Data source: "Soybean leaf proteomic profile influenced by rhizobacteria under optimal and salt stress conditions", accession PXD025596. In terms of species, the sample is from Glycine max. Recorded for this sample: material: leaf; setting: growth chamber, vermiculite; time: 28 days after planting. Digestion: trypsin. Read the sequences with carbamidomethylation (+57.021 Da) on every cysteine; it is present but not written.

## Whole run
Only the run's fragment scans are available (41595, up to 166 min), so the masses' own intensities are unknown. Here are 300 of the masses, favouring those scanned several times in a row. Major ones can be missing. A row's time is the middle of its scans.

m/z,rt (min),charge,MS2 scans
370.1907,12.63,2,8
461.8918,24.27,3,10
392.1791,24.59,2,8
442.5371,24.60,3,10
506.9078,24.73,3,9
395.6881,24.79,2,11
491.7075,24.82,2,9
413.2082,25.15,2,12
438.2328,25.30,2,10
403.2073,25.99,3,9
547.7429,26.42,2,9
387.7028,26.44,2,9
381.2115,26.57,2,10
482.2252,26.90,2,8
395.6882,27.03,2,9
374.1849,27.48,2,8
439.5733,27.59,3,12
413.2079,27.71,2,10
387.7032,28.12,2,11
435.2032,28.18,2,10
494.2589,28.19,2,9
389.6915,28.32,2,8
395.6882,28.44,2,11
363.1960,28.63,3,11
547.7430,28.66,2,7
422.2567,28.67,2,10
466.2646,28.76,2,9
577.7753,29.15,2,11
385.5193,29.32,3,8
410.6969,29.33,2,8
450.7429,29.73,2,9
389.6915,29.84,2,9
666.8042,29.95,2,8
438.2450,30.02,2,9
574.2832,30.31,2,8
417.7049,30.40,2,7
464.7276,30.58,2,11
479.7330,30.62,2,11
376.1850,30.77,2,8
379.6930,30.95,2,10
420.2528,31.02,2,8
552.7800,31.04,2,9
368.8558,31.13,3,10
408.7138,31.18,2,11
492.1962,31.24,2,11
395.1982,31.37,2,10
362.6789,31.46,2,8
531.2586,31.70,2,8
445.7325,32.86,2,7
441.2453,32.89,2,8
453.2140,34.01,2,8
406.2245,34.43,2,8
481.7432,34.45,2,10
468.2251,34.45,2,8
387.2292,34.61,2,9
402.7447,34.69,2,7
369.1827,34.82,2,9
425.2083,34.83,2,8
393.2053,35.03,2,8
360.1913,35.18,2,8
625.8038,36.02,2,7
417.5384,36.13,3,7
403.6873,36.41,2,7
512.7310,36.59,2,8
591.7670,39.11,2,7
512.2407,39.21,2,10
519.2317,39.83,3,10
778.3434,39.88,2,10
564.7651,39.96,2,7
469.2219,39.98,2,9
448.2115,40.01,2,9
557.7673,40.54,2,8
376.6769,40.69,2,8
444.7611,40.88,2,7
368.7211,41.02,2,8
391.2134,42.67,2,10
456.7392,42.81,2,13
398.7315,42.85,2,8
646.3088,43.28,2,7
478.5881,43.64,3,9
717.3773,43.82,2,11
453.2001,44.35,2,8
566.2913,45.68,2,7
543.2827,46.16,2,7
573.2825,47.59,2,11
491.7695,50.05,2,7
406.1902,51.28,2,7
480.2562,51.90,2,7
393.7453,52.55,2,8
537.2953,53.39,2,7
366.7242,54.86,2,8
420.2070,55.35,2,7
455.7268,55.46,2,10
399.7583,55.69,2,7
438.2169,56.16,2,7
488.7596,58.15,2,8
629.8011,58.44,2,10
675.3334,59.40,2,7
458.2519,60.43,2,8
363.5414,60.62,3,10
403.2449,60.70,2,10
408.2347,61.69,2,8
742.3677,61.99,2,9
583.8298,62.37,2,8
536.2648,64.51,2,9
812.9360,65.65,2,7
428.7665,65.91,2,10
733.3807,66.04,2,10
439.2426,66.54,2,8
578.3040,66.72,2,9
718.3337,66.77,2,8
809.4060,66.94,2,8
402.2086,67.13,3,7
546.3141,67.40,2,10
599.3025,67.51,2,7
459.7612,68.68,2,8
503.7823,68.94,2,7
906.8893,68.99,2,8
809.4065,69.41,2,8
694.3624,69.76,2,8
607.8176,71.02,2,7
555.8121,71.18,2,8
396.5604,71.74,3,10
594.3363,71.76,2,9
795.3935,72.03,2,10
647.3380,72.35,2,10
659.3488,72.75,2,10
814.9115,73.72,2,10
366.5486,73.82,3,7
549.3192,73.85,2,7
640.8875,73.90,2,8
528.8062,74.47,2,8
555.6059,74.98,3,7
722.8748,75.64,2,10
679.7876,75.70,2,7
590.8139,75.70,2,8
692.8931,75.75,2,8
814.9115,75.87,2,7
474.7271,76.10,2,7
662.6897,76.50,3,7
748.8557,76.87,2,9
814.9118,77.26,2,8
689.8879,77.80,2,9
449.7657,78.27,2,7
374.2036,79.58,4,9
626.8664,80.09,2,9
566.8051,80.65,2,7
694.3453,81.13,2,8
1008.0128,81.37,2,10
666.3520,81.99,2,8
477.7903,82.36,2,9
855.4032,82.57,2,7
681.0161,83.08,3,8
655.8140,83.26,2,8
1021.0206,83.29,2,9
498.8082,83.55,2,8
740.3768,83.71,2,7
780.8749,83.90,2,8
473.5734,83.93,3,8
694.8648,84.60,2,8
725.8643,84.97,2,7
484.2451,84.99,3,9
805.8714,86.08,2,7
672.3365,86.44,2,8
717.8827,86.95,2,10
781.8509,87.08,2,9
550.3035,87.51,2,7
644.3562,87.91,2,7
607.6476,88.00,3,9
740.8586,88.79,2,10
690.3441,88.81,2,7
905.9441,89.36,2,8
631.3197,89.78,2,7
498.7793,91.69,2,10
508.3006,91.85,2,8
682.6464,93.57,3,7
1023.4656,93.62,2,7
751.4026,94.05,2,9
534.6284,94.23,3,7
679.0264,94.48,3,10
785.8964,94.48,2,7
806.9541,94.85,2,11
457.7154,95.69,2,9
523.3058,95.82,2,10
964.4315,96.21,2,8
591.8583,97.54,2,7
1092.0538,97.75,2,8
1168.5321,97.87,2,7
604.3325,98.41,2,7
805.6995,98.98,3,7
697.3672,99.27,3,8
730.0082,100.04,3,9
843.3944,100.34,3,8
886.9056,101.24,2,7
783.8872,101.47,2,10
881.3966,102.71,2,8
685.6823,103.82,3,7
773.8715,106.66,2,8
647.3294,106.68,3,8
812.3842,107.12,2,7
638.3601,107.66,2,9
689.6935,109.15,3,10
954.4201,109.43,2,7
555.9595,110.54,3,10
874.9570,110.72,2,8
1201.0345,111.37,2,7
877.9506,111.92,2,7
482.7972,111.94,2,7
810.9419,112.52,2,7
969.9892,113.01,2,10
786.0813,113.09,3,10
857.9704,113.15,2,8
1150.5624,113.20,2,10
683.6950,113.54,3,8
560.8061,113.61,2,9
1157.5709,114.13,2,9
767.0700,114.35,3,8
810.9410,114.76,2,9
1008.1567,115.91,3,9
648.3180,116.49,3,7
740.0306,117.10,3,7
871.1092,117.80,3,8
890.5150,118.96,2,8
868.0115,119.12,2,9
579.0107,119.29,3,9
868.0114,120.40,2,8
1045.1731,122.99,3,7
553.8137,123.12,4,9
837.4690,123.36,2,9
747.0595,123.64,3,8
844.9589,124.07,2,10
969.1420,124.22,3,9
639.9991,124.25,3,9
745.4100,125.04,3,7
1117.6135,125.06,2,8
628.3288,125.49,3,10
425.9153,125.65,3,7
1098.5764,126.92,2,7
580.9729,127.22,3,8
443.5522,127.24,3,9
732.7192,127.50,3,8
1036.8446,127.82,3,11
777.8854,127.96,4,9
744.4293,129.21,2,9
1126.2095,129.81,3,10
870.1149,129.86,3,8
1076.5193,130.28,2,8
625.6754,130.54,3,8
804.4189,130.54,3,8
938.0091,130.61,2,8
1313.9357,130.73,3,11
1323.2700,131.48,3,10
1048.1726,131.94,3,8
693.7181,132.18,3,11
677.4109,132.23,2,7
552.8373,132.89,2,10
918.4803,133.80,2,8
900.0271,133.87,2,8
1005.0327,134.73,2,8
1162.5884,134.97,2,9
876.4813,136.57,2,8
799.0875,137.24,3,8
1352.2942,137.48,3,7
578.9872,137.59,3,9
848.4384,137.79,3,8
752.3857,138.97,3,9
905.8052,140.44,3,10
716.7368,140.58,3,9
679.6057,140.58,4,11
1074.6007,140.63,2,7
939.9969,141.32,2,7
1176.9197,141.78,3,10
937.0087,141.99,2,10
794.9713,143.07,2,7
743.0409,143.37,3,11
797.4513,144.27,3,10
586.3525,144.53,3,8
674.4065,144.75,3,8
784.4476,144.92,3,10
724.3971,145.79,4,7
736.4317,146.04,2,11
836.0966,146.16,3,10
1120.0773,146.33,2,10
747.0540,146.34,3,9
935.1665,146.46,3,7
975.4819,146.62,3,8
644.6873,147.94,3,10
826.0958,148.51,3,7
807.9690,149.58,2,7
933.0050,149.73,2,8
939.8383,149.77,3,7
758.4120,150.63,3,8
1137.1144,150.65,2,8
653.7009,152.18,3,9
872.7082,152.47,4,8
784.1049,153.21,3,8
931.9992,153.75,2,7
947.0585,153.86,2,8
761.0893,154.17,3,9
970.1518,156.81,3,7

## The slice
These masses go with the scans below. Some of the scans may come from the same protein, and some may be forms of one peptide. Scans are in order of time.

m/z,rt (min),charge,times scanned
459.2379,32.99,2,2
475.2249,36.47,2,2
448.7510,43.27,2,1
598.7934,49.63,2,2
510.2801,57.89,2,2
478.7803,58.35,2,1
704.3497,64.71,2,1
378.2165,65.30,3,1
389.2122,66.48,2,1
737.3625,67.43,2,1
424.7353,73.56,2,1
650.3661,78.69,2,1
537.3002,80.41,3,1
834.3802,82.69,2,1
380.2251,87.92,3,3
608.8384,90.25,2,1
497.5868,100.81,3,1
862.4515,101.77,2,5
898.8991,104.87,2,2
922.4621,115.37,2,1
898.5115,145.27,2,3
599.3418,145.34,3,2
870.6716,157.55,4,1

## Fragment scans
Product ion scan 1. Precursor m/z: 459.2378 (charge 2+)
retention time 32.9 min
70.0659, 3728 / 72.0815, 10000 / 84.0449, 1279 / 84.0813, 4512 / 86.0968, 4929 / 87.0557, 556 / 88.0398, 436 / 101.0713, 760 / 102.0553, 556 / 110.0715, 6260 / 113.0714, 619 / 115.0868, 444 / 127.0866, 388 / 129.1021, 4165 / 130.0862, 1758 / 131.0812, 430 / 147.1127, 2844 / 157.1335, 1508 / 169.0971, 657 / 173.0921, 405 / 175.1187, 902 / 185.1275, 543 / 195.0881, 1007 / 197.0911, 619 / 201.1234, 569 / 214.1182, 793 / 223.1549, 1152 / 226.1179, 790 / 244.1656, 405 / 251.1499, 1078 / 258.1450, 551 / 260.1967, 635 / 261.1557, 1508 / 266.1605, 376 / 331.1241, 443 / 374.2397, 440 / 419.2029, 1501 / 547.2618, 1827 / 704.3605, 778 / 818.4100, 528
ID: VNSDQINK
Estimated confidence: confident
Other contenders: -
Interpreted peaks: 72.08 immonium V; 84.04 immonium Q-17; 84.08 immonium K-17; 86.10 immonium L/I; 87.06 immonium N; 88.04 immonium D; 101.07 immonium Q; 129.10 y1-18; 130.09 y1-17; 147.11 y1; 197.09 b2-17; 214.12 b2; 261.16 y2; 331.12 internal SDQ; 374.24 y3; 704.36 y6

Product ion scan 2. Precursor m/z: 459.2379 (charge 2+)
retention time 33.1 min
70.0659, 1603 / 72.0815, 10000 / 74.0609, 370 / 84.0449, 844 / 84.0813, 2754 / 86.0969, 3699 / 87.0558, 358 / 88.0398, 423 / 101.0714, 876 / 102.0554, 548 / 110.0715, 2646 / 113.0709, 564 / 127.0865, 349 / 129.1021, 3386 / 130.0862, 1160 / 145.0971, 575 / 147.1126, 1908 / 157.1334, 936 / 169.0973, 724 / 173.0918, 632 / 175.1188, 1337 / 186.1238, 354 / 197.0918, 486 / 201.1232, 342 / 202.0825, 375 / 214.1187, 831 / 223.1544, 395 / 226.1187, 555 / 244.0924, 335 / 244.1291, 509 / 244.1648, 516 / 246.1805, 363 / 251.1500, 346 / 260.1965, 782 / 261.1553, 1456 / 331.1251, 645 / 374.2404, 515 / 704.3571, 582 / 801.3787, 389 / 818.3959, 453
The same precursor as scan 1 and at about the same time. The peaks in common include scan 1's b2, y1, y2, y3 and y6.
ID: VNSDQINK
Estimated confidence: confident
Other contenders: -
Interpreted peaks: 72.08 immonium V; 84.04 immonium Q-17; 84.08 immonium K-17; 86.10 immonium L/I; 87.06 immonium N; 88.04 immonium D; 101.07 immonium Q; 129.10 y1-18; 130.09 y1-17; 147.11 y1; 186.12 a2; 197.09 b2-17; 202.08 internal NS; 214.12 b2; 244.09 internal DQ; 244.13 y2-17; 261.16 y2; 331.13 internal SDQ; 374.24 y3; 704.36 y6; 801.38 y7-17; 818.40 y7

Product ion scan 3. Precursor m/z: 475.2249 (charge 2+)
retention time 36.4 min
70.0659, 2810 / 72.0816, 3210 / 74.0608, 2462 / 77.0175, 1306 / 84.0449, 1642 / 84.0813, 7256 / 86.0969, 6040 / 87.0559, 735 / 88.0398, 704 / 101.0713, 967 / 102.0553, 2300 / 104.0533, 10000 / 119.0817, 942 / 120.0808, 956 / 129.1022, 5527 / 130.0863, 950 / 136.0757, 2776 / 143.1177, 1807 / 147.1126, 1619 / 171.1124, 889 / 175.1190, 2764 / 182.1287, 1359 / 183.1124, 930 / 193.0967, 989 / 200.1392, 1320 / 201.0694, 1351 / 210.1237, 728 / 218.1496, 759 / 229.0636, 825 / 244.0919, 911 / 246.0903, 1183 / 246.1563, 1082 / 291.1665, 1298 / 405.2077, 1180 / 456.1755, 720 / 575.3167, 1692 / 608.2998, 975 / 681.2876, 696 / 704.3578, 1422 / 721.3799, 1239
ID: MNEGLNSGK
Estimated confidence: confident
Other contenders: -
Interpreted peaks: 84.04 immonium E-18; 84.08 immonium K-17; 86.10 immonium L/I; 87.06 immonium N; 102.06 immonium E; 104.05 immonium M; 129.10 y1-18; 130.09 y1-17; 147.11 y1; 229.06 b2-17; 246.09 b2; 291.17 y3; 405.21 y4; 575.32 y6; 704.36 y7

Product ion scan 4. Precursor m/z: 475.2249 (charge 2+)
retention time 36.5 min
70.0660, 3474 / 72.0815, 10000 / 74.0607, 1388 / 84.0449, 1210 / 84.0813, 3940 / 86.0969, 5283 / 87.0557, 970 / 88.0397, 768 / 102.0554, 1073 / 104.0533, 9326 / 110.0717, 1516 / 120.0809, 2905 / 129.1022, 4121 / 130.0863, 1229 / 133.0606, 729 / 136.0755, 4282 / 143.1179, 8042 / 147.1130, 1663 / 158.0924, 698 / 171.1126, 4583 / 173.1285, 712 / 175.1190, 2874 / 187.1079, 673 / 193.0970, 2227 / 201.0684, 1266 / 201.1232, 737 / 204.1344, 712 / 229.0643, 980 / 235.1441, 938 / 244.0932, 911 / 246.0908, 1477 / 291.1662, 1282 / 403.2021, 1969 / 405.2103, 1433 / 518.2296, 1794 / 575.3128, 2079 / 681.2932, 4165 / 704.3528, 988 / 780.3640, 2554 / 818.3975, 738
The same precursor as scan 3 and at about the same time. Shared peaks include scan 3's b2, y1, y3, y4, y6 and y7.
ID: MNEGLNSGK
Estimated confidence: confident
Other contenders: -
Interpreted peaks: 84.04 immonium E-18; 84.08 immonium K-17; 86.10 immonium L/I; 87.06 immonium N; 102.06 immonium E; 104.05 immonium M; 129.10 y1-18; 130.09 y1-17; 147.11 y1; 187.11 y2-17; 204.13 y2; 229.06 b2-17; 246.09 b2; 291.17 y3; 405.21 y4; 575.31 y6; 704.35 y7; 818.40 y8
Likely also present: AVVYDNNR (2+), giving 171.11 b2; 175.12 y1; 403.20 y3; 518.23 y4; 681.29 y5; 780.36 y6

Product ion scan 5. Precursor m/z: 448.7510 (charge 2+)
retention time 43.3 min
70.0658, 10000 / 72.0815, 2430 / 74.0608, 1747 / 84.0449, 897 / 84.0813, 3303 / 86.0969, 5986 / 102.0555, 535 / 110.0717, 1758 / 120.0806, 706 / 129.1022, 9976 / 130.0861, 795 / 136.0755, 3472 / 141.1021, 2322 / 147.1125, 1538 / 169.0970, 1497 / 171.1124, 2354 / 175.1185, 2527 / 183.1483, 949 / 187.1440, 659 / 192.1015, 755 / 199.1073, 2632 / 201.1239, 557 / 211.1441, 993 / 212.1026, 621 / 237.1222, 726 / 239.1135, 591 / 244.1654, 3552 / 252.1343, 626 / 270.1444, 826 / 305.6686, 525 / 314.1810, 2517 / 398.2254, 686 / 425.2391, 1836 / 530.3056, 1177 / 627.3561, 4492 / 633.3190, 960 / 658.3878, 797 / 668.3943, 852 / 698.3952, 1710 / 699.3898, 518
ID: TPAPNIQR
Estimated confidence: confident
Other contenders: -
Interpreted peaks: 70.07 immonium P; 74.06 a1; 84.04 immonium Q-17; 86.10 immonium L/I; 141.10 internal PA-28; 169.10 internal PA; 171.11 a2; 175.12 y1; 199.11 b2; 212.10 internal PN; 252.13 b3-18; 270.14 b3; 305.67 y5-17^2; 314.18 y5^2; 398.23 y7^2; 530.31 y4; 627.36 y5; 698.40 y6

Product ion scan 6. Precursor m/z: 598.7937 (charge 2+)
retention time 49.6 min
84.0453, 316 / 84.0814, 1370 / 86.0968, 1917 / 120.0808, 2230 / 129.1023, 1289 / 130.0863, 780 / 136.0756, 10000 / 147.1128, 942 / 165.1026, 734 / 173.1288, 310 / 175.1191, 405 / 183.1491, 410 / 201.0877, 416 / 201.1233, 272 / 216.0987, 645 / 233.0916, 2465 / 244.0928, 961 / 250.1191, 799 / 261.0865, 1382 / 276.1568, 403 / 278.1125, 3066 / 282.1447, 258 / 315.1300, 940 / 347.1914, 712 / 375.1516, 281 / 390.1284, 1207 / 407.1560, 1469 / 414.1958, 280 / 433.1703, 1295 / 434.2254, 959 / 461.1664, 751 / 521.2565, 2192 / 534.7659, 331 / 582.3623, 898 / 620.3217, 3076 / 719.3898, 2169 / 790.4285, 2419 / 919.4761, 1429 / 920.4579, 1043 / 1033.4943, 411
ID: YNEAVVSSAEK
Estimated confidence: confident
Other contenders: -
Interpreted peaks: 84.05 immonium E-18; 84.08 immonium K-17; 129.10 y1-18; 130.09 y1-17; 136.08 immonium Y; 147.11 y1; 201.09 internal EA; 216.10 internal NE-28; 244.09 internal NE; 250.12 a2; 261.09 b2-17; 276.16 y2; 278.11 b2; 315.13 internal NEA; 347.19 y3; 375.15 internal SSAE; 390.13 b3-17; 407.16 b3; 414.20 internal NEAV; 434.23 y4; 461.17 b4-17; 521.26 y5; 620.32 y6; 719.39 y7; 790.43 y8; 919.48 y9

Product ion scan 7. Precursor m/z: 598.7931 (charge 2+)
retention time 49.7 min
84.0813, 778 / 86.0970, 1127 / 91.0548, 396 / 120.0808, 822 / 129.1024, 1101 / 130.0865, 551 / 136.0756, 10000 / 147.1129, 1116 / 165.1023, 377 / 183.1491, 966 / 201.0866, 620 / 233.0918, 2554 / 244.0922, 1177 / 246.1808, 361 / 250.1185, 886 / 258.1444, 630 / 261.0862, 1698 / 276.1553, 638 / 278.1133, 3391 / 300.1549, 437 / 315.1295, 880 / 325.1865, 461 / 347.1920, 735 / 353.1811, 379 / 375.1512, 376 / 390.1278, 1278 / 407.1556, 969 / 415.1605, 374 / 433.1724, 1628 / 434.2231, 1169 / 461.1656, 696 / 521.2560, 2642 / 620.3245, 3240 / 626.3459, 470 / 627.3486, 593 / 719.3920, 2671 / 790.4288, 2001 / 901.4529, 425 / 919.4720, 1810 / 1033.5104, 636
Same precursor as scan 6 and at about the same time. Recurring here: scan 6's y2, y3, y4, y5, y6, y7, y8 and y9.
ID: YNEAVVSSAEK
Estimated confidence: confident
Other contenders: -
Interpreted peaks: 84.08 immonium K-17; 129.10 y1-18; 130.09 y1-17; 136.08 immonium Y; 147.11 y1; 201.09 internal EA; 244.09 internal NE; 250.12 a2; 258.14 y2-18; 261.09 b2-17; 276.16 y2; 278.11 b2; 300.15 internal EAV; 315.13 internal NEA; 347.19 y3; 375.15 internal SSAE; 390.13 b3-17; 407.16 b3; 434.22 y4; 461.17 b4-17; 521.26 y5; 620.32 y6; 719.39 y7; 790.43 y8; 901.45 y9-18; 919.47 y9; 1033.51 y10

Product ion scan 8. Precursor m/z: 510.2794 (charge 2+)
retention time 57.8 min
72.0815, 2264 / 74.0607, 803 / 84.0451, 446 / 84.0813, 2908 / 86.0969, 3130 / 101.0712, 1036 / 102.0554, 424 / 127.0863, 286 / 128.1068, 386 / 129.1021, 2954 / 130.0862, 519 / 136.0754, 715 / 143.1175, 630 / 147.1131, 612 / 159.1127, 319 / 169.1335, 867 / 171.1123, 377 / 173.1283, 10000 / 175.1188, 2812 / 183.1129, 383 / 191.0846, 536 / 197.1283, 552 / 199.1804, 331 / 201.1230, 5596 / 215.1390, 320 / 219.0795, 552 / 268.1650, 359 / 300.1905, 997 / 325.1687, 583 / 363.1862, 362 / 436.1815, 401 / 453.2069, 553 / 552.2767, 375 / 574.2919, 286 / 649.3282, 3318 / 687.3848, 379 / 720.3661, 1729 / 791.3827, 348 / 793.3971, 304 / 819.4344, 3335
ID: TVVAPVYDR
Estimated confidence: confident
Other contenders: -
Interpreted peaks: 72.08 immonium V; 74.06 a1; 136.08 immonium Y; 143.12 internal VA-28; 169.13 internal PV-28; 171.11 internal VA; 173.13 a2; 175.12 y1; 183.11 b2-18; 197.13 internal PV; 201.12 b2; 268.17 internal VAP; 300.19 b3; 325.17 y5^2; 436.18 y3-17; 453.21 y3; 552.28 y4; 649.33 y5; 720.37 y6; 819.43 y7

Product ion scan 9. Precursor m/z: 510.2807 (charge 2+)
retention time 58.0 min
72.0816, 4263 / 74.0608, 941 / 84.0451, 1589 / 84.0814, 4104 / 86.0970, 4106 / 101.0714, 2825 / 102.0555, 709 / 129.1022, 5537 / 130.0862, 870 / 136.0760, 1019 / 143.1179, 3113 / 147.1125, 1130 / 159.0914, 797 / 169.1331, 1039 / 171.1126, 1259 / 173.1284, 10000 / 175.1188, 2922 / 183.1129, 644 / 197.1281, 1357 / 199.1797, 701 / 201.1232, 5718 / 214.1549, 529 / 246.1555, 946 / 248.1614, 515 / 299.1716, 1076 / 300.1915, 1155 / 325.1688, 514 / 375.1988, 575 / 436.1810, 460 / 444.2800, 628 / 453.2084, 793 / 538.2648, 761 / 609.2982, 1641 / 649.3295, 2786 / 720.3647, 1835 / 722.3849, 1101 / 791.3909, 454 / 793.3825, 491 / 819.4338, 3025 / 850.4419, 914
The same precursor as scan 8 and at about the same time. The peaks in common include scan 8's b2, b3, y1, y3, y5, y5^2, y6 and y7.
ID: TVVAPVYDR
Estimated confidence: confident
Other contenders: -
Interpreted peaks: 72.08 immonium V; 74.06 a1; 136.08 immonium Y; 169.13 internal PV-28; 173.13 a2; 175.12 y1; 183.11 b2-18; 197.13 internal PV; 201.12 b2; 300.19 b3; 325.17 y5^2; 436.18 y3-17; 453.21 y3; 649.33 y5; 720.36 y6; 819.43 y7
Likely also present: AVQIAYEAR (2+), giving 171.11 b2; 246.16 y2; 299.17 b3; 375.20 y3; 538.26 y4; 609.30 y5; 722.38 y6; 850.44 y7

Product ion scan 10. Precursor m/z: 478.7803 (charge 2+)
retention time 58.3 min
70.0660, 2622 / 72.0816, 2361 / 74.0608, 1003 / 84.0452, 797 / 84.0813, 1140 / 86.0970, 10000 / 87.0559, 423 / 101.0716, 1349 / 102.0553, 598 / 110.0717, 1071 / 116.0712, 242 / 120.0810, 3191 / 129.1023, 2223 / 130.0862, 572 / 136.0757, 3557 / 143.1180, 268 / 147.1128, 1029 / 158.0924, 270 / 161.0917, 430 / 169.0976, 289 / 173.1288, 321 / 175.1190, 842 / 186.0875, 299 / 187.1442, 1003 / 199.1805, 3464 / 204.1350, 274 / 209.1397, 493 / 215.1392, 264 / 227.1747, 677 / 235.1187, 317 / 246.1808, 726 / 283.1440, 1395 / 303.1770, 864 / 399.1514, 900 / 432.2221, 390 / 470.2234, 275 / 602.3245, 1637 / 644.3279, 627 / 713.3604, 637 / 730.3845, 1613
ID: LIQGLEQR
Estimated confidence: confident
Other contenders: -
Interpreted peaks: 84.05 immonium E-18; 86.10 immonium L/I; 101.07 immonium Q; 102.06 immonium E; 158.09 y1-17; 175.12 y1; 186.09 internal QG; 199.18 a2; 227.17 b2; 303.18 y2; 432.22 y3; 602.32 y5; 713.36 y6-17; 730.38 y6

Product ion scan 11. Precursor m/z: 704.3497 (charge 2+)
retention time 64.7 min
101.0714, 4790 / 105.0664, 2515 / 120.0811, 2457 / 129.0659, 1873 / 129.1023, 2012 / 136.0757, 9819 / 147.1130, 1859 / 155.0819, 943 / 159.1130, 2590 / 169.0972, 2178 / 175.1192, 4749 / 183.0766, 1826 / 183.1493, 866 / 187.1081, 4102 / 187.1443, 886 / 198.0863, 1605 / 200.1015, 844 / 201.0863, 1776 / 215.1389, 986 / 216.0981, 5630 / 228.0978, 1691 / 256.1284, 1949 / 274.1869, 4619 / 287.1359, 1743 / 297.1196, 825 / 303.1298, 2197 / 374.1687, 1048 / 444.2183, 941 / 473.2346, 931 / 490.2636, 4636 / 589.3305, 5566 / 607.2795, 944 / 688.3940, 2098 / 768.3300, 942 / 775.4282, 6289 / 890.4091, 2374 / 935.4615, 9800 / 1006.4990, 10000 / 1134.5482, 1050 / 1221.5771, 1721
ID: VSSQACSVVSEVR
Estimated confidence: confident
Other contenders: -
Interpreted peaks: 101.07 immonium Q; 159.11 a2; 169.10 b2-18; 175.12 y1; 187.11 b2; 198.09 internal SQ-18; 200.10 internal QA; 216.10 internal SQ; 256.13 b3-18; 274.19 y2; 287.14 internal SQA; 303.13 internal SSQ; 374.17 internal SSQA; 473.23 b5; 490.26 y4; 589.33 y5; 688.39 y6; 775.43 y7; 935.46 y8; 1006.50 y9; 1134.55 y10; 1221.58 y11

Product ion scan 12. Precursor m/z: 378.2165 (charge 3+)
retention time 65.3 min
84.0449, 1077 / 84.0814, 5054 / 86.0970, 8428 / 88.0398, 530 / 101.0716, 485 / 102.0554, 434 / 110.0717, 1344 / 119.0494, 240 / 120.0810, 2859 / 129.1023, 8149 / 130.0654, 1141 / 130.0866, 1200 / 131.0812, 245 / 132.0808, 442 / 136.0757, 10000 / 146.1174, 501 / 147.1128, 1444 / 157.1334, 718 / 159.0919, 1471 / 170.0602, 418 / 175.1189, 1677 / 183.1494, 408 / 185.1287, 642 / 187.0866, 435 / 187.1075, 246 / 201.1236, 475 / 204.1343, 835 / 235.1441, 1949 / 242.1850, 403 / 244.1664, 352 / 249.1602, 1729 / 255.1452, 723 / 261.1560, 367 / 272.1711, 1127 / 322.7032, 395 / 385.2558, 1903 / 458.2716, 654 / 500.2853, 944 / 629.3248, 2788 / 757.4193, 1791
ID: VYLKEDLPR
Estimated confidence: confident
Other contenders: -
Interpreted peaks: 84.04 immonium E-18; 84.08 immonium K-17; 86.10 immonium L/I; 88.04 immonium D; 102.06 immonium E; 136.08 immonium Y; 175.12 y1; 235.14 a2; 242.19 internal LK; 255.15 y2-17; 272.17 y2; 385.26 y3; 500.29 y4; 629.32 y5; 757.42 y6

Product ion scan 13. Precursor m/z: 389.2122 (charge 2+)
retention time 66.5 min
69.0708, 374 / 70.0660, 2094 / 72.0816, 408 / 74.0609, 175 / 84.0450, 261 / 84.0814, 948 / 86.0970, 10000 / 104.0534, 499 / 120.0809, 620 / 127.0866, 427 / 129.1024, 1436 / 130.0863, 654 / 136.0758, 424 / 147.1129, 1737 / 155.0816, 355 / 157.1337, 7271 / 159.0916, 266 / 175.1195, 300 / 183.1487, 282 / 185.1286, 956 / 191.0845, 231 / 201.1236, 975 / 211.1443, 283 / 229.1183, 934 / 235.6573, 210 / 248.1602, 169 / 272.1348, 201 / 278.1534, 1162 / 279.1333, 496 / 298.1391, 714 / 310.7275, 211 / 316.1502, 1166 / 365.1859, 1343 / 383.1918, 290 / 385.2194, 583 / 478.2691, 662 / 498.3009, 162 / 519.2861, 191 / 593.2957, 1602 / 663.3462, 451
ID: AIDLSMK
Estimated confidence: confident
Other contenders: -
Interpreted peaks: 84.08 immonium K-17; 86.10 immonium L/I; 104.05 immonium M; 129.10 y1-18; 130.09 y1-17; 147.11 y1; 157.13 a2; 185.13 b2; 201.12 internal LS; 229.12 internal ID; 278.15 y2; 298.14 internal DLS-18; 316.15 internal DLS; 365.19 y3; 478.27 y4; 593.30 y5

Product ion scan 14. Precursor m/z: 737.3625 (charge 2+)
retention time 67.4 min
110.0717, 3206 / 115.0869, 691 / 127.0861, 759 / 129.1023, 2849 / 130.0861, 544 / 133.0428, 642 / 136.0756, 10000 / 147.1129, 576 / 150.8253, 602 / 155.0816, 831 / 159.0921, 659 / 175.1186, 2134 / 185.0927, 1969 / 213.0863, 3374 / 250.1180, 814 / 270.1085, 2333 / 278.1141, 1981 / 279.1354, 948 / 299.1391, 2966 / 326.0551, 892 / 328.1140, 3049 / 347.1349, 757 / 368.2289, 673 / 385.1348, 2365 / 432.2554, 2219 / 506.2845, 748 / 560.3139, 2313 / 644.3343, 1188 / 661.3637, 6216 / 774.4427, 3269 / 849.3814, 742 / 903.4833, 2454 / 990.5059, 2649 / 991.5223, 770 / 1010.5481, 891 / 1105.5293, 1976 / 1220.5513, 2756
ID: VGPDDSEITQSVAR
Estimated confidence: confident
Other contenders: -
Interpreted peaks: 127.09 internal GP-28; 129.10 a2; 155.08 internal GP; 175.12 y1; 185.09 internal PD-28; 213.09 internal PD; 270.11 internal GPD; 328.11 internal PDD; 385.13 internal GPDD; 432.26 y4; 560.31 y5; 644.33 y6-17; 661.36 y6; 774.44 y7; 903.48 y8; 990.51 y9; 1105.53 y10; 1220.55 y11

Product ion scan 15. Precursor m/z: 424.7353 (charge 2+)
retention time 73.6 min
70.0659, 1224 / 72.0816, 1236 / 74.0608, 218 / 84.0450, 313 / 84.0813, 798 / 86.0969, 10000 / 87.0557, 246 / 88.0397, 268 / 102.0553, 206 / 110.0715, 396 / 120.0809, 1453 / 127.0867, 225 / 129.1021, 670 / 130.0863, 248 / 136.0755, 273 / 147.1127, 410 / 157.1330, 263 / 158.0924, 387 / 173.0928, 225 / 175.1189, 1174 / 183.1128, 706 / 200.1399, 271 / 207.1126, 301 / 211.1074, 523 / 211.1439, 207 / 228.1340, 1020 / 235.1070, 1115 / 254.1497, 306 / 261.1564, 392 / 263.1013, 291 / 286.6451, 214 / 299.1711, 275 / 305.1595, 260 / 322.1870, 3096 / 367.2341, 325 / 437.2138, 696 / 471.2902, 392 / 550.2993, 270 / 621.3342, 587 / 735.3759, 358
ID: LNAIDFR
Estimated confidence: confident
Other contenders: -
Interpreted peaks: 86.10 immonium L/I; 87.06 immonium N; 88.04 immonium D; 120.08 immonium F; 158.09 y1-17; 175.12 y1; 200.14 a2; 211.11 b2-17; 228.13 b2; 235.11 internal DF-28; 263.10 internal DF; 299.17 b3; 305.16 y2-17; 322.19 y2; 437.21 y3; 550.30 y4; 621.33 y5; 735.38 y6

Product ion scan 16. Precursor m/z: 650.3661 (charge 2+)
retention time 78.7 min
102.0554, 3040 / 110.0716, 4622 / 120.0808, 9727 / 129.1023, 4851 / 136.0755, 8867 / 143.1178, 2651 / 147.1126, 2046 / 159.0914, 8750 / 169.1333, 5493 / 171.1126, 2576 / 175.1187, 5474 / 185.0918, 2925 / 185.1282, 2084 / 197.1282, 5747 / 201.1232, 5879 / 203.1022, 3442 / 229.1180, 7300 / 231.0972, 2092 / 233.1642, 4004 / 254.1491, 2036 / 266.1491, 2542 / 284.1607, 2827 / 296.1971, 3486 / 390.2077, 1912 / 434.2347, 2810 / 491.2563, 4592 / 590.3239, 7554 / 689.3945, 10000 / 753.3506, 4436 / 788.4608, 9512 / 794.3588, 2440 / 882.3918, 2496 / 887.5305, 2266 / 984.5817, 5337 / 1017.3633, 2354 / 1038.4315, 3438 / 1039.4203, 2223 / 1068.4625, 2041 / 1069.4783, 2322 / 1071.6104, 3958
ID: VESPVVVVTGASR
Estimated confidence: confident
Other contenders: -
Interpreted peaks: 102.06 immonium E; 175.12 y1; 201.12 a2; 229.12 b2; 266.15 internal SPV-18; 284.16 internal SPV; 296.20 internal PVV; 390.21 y4; 491.26 y5; 590.32 y6; 689.39 y7; 788.46 y8; 887.53 y9; 984.58 y10; 1071.61 y11

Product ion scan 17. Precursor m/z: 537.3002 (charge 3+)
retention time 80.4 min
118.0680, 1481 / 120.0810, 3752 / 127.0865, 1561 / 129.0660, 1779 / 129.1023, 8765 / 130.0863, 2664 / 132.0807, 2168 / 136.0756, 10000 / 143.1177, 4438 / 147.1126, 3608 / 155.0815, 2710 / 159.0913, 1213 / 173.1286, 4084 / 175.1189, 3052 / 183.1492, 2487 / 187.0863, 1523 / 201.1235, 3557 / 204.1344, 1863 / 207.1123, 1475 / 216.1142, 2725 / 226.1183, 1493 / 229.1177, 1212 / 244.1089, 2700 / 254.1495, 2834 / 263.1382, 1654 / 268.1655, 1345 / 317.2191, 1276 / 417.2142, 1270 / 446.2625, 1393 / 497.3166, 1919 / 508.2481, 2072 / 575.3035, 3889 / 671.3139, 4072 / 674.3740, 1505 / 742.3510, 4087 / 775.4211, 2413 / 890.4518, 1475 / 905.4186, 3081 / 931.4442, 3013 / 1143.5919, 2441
ID: AGPLKPGVDTVEEAVK
Estimated confidence: confident
Other contenders: -
Interpreted peaks: 129.07 b2; 129.10 y1-18; 130.09 y1-17; 147.11 y1; 226.12 b3; 254.15 internal PGV; 268.17 internal GPL; 317.22 y3; 446.26 y4; 575.30 y5; 674.37 y6; 775.42 y7; 890.45 y8; 1143.59 y11

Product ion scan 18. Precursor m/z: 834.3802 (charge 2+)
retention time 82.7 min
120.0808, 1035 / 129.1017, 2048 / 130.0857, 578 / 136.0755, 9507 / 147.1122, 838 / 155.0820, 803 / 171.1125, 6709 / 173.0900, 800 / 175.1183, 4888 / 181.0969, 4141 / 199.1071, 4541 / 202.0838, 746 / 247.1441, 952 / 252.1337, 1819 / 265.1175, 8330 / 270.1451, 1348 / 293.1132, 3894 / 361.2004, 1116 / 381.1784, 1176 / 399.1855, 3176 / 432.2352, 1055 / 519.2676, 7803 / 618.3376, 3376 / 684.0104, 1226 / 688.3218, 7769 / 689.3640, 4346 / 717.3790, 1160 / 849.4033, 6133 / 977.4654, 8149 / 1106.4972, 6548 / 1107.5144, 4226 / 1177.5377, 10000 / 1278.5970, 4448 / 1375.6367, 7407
ID: YEPTAEQCAVSAWR
Estimated confidence: confident
Other contenders: -
Interpreted peaks: 136.08 immonium Y; 171.11 internal AV; 175.12 y1; 181.10 internal PT-18; 199.11 internal PT; 252.13 internal PTA-18; 265.12 a2; 270.15 internal PTA; 293.11 b2; 361.20 y2; 399.19 internal EPTA; 432.24 y3; 519.27 y4; 618.34 y5; 688.32 y12^2; 689.36 y6; 849.40 y7; 977.47 y8; 1106.50 y9; 1177.54 y10; 1278.60 y11; 1375.64 y12

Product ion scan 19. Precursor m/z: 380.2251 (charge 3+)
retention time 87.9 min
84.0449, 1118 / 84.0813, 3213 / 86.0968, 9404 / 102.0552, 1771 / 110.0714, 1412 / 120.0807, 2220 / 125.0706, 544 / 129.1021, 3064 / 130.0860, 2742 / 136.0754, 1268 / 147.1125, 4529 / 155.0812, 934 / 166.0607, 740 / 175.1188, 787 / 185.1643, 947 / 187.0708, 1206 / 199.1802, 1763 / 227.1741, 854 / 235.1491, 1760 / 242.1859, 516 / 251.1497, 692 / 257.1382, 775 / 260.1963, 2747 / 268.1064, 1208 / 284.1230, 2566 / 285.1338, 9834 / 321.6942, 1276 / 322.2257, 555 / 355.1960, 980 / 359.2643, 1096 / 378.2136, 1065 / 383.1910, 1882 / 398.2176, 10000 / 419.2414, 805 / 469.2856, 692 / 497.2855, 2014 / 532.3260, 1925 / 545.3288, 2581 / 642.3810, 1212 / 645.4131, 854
ID: FHLVPGEVLK
Estimated confidence: confident
Other contenders: -
Interpreted peaks: 84.04 immonium E-18; 84.08 immonium K-17; 86.10 immonium L/I; 102.06 immonium E; 110.07 immonium H; 120.08 immonium F; 129.10 y1-18; 130.09 y1-17; 147.11 y1; 155.08 internal PG; 187.07 internal GE; 242.19 y2-18; 251.15 internal HL; 257.14 a2; 260.20 y2; 284.12 internal PGE; 285.13 b2; 321.69 y6^2; 359.26 y3; 383.19 internal VPGE; 398.22 b3; 497.29 b4; 545.33 y5; 642.38 y6

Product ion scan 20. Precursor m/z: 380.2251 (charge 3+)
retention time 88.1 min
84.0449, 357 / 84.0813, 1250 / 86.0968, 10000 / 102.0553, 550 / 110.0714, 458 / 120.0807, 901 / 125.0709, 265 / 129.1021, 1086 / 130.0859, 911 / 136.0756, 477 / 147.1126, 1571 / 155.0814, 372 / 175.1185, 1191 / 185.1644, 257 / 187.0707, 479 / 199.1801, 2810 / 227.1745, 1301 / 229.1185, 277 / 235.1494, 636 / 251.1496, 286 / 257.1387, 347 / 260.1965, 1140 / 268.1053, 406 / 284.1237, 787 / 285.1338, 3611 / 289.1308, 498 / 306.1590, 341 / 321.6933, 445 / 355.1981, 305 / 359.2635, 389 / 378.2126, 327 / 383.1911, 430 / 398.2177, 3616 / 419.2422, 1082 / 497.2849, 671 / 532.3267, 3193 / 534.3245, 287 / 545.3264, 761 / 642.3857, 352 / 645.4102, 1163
The same precursor as scan 19 and at about the same time. The peaks in common include that scan's b3, b4, y1, y2, y3, y5, y6 and y6^2.
ID: FHLVPGEVLK
Estimated confidence: confident
Other contenders: -
Interpreted peaks: 84.04 immonium E-18; 84.08 immonium K-17; 86.10 immonium L/I; 102.06 immonium E; 110.07 immonium H; 120.08 immonium F; 129.10 y1-18; 130.09 y1-17; 147.11 y1; 155.08 internal PG; 187.07 internal GE; 229.12 internal EV; 251.15 internal HL; 257.14 a2; 260.20 y2; 284.12 internal PGE; 285.13 b2; 321.69 y6^2; 359.26 y3; 383.19 internal VPGE; 398.22 b3; 497.28 b4; 545.33 y5; 642.39 y6

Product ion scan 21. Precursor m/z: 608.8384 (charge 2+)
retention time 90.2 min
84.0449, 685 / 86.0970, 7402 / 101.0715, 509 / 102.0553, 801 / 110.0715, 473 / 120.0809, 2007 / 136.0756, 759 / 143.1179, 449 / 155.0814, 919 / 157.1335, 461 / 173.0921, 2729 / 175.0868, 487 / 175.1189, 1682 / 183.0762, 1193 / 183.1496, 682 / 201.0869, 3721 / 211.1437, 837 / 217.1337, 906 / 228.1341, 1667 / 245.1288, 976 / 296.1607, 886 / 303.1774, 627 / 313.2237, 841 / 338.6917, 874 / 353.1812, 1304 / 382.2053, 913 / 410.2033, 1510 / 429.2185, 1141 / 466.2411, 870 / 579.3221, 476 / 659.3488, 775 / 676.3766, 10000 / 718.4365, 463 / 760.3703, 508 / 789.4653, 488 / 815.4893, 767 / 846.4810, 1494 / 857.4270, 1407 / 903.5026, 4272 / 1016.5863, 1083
ID: EALGGLPLYQR
Estimated confidence: confident
Other contenders: -
Interpreted peaks: 84.04 immonium E-18; 86.10 immonium L/I; 101.07 immonium Q; 102.06 a1; 136.08 immonium Y; 173.09 a2; 175.12 y1; 183.08 b2-18; 183.15 internal LP-28; 201.09 b2; 211.14 internal LP; 228.13 internal LGG; 296.16 b3-18; 303.18 y2; 338.69 y5^2; 353.18 b4-18; 410.20 b5-18; 466.24 y3; 579.32 y4; 659.35 y5-17; 676.38 y5; 789.47 y6; 846.48 y7; 903.50 y8; 1016.59 y9

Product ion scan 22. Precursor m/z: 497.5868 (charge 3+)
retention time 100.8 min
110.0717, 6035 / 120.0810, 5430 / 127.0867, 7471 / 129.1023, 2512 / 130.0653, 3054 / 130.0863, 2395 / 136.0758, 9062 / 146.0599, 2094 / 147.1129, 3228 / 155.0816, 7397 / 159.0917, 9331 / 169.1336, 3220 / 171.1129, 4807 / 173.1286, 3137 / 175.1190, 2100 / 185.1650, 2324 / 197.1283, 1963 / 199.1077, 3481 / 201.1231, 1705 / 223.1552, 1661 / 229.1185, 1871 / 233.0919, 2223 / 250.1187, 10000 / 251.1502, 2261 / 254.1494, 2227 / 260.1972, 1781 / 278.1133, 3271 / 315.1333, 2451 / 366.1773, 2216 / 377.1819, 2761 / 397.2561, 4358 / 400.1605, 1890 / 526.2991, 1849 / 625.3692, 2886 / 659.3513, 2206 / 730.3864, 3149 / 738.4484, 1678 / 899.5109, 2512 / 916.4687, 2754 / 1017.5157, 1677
ID: NYVPTWAFDHIK
Estimated confidence: confident
Other contenders: -
Interpreted peaks: 110.07 immonium H; 120.08 immonium F; 129.10 y1-18; 130.09 y1-17; 136.08 immonium Y; 147.11 y1; 159.09 immonium W; 169.13 internal VP-28; 171.11 internal PT-28; 197.13 internal VP; 199.11 internal PT; 223.16 internal HI-28; 250.12 a2; 251.15 internal HI; 260.20 y2; 278.11 b2; 366.18 internal DHI; 377.18 b3; 397.26 y3; 400.16 internal FDH; 659.35 y5; 730.39 y6; 916.47 y7; 1017.52 y8
Likely also present: GPVIDEAALVEHLK (3+), giving 155.08 b2; 254.15 b3; 526.30 y4; 625.37 y5; 738.45 y6

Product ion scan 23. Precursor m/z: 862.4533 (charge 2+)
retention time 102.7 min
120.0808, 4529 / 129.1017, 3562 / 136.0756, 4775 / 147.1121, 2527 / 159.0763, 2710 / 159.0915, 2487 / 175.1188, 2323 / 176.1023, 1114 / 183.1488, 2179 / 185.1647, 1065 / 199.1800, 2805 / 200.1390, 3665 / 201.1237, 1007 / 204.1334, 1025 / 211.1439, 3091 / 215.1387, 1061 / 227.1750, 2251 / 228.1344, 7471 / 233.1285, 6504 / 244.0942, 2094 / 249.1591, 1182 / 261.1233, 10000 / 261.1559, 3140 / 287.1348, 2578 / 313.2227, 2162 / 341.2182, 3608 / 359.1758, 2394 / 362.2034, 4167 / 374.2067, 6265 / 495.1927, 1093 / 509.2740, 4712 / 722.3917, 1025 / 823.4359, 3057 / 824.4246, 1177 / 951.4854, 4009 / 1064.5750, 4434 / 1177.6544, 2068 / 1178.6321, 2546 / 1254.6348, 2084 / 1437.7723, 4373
ID: TGQPYILQTNVFTGGK
Estimated confidence: confident
Other contenders: -
Interpreted peaks: 120.08 immonium F; 129.10 y1-18; 136.08 immonium Y; 147.11 y1; 159.08 b2; 204.13 y2; 261.16 y3; 287.13 b3; 362.20 y4; 374.21 internal PYI; 509.27 y5; 722.39 y7; 823.44 y8; 951.49 y9; 1064.58 y10; 1177.65 y11; 1437.77 y13

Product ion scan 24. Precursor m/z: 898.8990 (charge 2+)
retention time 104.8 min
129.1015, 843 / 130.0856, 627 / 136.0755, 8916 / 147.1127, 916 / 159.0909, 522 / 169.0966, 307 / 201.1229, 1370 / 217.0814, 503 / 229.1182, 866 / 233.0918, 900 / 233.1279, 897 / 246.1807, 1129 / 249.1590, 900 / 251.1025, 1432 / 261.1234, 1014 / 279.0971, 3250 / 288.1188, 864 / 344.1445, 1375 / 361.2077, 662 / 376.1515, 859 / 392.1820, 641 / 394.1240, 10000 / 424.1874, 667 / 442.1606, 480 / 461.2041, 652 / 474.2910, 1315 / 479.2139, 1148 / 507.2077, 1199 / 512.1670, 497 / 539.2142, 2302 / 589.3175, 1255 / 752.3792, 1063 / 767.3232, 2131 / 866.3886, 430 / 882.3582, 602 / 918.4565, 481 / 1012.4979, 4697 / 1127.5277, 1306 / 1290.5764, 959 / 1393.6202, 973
ID: YDDLYDPYYDLDVK
Estimated confidence: confident
Other contenders: -
Interpreted peaks: 129.10 y1-18; 130.09 y1-17; 136.08 immonium Y; 147.11 y1; 201.12 internal DL-28; 229.12 internal DL; 233.13 internal PY-28; 246.18 y2; 251.10 a2; 261.12 internal PY; 279.10 b2; 344.14 internal DDL; 361.21 y3; 376.15 internal YDP; 392.18 internal DLY; 394.12 b3; 424.19 internal PYY; 442.16 internal YYD; 474.29 y4; 479.21 a4; 507.21 b4; 539.21 internal YDPY; 589.32 y5; 752.38 y6; 767.32 internal PYYDLD; 882.36 b7; 1012.50 y8; 1127.53 y9; 1290.58 y10

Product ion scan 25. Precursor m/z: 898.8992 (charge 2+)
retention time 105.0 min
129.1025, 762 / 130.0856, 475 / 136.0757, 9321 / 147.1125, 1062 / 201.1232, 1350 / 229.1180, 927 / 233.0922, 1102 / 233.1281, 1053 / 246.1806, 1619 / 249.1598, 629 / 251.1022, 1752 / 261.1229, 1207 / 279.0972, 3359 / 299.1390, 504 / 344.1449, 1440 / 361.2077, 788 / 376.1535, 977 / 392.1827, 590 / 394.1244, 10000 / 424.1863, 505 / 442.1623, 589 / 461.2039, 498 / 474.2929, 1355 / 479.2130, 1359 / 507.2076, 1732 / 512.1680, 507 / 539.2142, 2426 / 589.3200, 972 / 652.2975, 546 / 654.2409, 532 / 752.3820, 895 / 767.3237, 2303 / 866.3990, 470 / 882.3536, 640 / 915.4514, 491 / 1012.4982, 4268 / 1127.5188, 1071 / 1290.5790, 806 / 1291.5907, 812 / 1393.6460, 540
Same precursor as scan 24 and at about the same time. Recurring here: scan 24's y2, y3, y4, y5, y6, y8, y9 and y10.
ID: YDDLYDPYYDLDVK
Estimated confidence: confident
Other contenders: -
Interpreted peaks: 129.10 y1-18; 130.09 y1-17; 136.08 immonium Y; 147.11 y1; 201.12 internal DL-28; 229.12 internal DL; 233.13 internal PY-28; 246.18 y2; 251.10 a2; 261.12 internal PY; 279.10 b2; 344.14 internal DDL; 361.21 y3; 392.18 internal DLY; 394.12 b3; 424.19 internal PYY; 442.16 internal YYD; 474.29 y4; 479.21 a4; 507.21 b4; 539.21 internal YDPY; 589.32 y5; 652.30 internal PYYDL; 752.38 y6; 767.32 internal PYYDLD; 882.35 b7; 915.45 y7; 1012.50 y8; 1127.52 y9; 1290.58 y10; 1291.59 y10 iso1

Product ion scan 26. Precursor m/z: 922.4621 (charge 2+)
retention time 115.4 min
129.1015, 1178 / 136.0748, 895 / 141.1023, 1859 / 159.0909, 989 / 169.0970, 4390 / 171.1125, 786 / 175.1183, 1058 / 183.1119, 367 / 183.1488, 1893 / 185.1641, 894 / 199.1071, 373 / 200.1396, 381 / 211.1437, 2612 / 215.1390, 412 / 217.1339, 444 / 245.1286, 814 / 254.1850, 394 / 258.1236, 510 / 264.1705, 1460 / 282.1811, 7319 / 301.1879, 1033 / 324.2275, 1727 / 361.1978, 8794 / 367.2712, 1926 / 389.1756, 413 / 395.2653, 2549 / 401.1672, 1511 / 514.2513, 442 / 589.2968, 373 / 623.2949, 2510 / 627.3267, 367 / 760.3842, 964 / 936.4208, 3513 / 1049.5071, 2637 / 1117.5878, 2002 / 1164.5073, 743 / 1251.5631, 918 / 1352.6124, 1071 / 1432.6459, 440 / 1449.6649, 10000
ID: APILPTSDLPTDFDWR
Estimated confidence: confident
Other contenders: -
Interpreted peaks: 141.10 a2; 159.09 immonium W; 169.10 b2; 171.11 internal PT-28; 175.12 y1; 183.15 internal PI-28; 199.11 internal PT; 211.14 internal PI; 254.19 a3; 264.17 b3-18; 282.18 b3; 324.23 internal PIL; 361.20 y2; 367.27 a4; 395.27 b4; 401.17 internal PTSD; 514.25 internal PTSDL; 623.29 y4; 936.42 y7; 1049.51 y8; 1251.56 y10; 1352.61 y11; 1432.65 y12-17; 1449.66 y12

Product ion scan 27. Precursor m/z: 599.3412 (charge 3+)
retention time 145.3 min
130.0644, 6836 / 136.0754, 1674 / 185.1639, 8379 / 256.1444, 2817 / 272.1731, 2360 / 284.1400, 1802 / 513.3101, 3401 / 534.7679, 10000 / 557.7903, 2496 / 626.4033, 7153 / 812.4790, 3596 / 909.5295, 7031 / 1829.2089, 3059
ID: LVFLDDLAPWIQIPR
Estimated confidence: probable
Other contenders: -
Interpreted peaks: 185.16 a2; 256.14 internal PW-28; 272.17 y2; 284.14 internal PW; 513.31 y4; 626.40 y5; 812.48 y6; 909.53 y7

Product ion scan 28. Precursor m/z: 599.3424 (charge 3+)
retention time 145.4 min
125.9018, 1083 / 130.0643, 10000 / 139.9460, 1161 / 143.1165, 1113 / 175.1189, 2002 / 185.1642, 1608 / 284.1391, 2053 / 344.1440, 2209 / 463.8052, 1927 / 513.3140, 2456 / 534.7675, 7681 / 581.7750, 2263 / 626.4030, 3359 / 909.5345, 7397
The same precursor as scan 27 and at about the same time. Recurring here: scan 27's y4, y5 and y7.
ID: LVFLDDLAPWIQIPR
Estimated confidence: probable
Other contenders: -
Interpreted peaks: 175.12 y1; 185.16 a2; 344.14 internal LDD; 513.31 y4; 626.40 y5; 909.53 y7

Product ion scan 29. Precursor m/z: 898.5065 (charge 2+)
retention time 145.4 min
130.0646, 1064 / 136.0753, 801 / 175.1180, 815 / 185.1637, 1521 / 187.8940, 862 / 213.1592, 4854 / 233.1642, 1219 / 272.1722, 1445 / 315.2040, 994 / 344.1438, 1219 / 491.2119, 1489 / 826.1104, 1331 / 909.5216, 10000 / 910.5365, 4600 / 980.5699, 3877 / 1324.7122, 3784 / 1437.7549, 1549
ID: LVFLDDLAPWIQIPR
Estimated confidence: probable
Other contenders: -
Interpreted peaks: 175.12 y1; 185.16 a2; 213.16 b2; 272.17 y2; 344.14 internal LDD; 491.21 internal FLDD; 909.52 y7; 980.57 y8

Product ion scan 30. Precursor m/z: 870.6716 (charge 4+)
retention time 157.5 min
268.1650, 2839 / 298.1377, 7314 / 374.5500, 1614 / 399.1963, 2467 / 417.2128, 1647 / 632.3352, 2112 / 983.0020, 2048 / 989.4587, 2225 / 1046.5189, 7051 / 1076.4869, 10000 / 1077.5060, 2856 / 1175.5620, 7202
ID: ITAPEAPYDDDQMKEVFQLIVSSFENLHDK
Estimated confidence: possible
Other contenders: -
Interpreted peaks: 268.17 b3-18; 298.14 internal APE; 399.20 y3; 989.46 y8; 1076.49 y9; 1175.56 y10

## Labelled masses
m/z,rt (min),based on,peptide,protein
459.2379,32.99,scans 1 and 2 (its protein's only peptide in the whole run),VNSDQINK,MBD domain-containing protein (I1JWB8) (rests on one peptide)
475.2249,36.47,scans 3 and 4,MNEGLNSGK,Uncharacterized protein (I1J4B5)
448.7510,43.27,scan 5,TPAPNIQR,Uncharacterized protein (I1J4B5)
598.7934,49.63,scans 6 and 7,YNEAVVSSAEK,Stress-related protein (I1MEH8)
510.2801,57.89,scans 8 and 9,TVVAPVYDR,Stress-related protein (I1MEH8)
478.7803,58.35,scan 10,LIQGLEQR,Uncharacterized protein (I1J4B5)
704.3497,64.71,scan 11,VSSQACSVVSEVR,Stress-related protein (I1MEH8)
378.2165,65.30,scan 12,VYLKEDLPR,Uncharacterized protein (I1J4B5)
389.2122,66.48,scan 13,AIDLSMK,Cytochrome b-c1 complex subunit 7 (C6SXJ9)
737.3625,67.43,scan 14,VGPDDSEITQSVAR,a variant or close relative of Uncharacterized protein (I1J4B5)
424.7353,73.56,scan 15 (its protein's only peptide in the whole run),LNAIDFR,nad6 (rests on one peptide)
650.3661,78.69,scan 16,VESPVVVVTGASR,3-oxoacyl-[acyl-carrier-protein] reductase (I1LNB1)
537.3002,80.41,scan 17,AGPLKPGVDTVEEAVK,Stress-related protein (I1MEH8)
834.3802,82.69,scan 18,YEPTAEQCAVSAWR,Stress-related protein (I1MEH8)
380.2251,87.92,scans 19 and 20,FHLVPGEVLK,Stress-related protein (I1MEH8)
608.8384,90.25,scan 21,EALGGLPLYQR,Cytochrome b-c1 complex subunit 7 (C6SXJ9)
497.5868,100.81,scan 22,NYVPTWAFDHIK,Xyloglucan endotransglucosylase/hydrolase (A0A0R0FLF0)
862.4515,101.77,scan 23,TGQPYILQTNVFTGGK,Xyloglucan endotransglucosylase/hydrolase (A0A0R0FLF0)
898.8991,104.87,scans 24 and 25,YDDLYDPYYDLDVK,Cytochrome b-c1 complex subunit 7 (C6SXJ9)
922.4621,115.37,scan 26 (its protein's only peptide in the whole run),APILPTSDLPTDFDWR,Cysteine proteinase (I1JT65) (rests on one peptide)
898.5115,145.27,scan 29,LVFLDDLAPWIQIPR,Uncharacterized protein (I1J4B5)
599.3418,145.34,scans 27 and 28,LVFLDDLAPWIQIPR,Uncharacterized protein (I1J4B5)
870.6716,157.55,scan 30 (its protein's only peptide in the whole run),ITAPEAPYDDDQMKEVFQLIVSSFENLHDK (uncertain),"Tudor domain-containing protein (K7KTE8), if the peptide is right (rests on one peptide)"

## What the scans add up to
- Scans 3, 4, 5, 10, 12, 14, 27, 28 and 29: 6 peptides of Uncharacterized protein (LOC100789438, I1J4B5) or of its close relatives.
- Scans 6, 7, 8, 9, 11, 17, 18, 19 and 20: 6 peptides of Stress-related protein (LOC100527222, I1MEH8). These scans cover residues 47-81, 101-113, 128-141 and 167-177 of its 200 residues.
- Scans 13, 21, 24 and 25: 3 peptides of Cytochrome b-c1 complex subunit 7 (LOC100499867, C6SXJ9). These scans cover residues 35-48, 69-75 and 109-119 of its 122 residues.
- Scans 22 and 23: 2 peptides of Xyloglucan endotransglucosylase/hydrolase (GLYMA_16G045000, A0A0R0FLF0). These scans cover residues 86-97 and 167-182 of its 345 residues.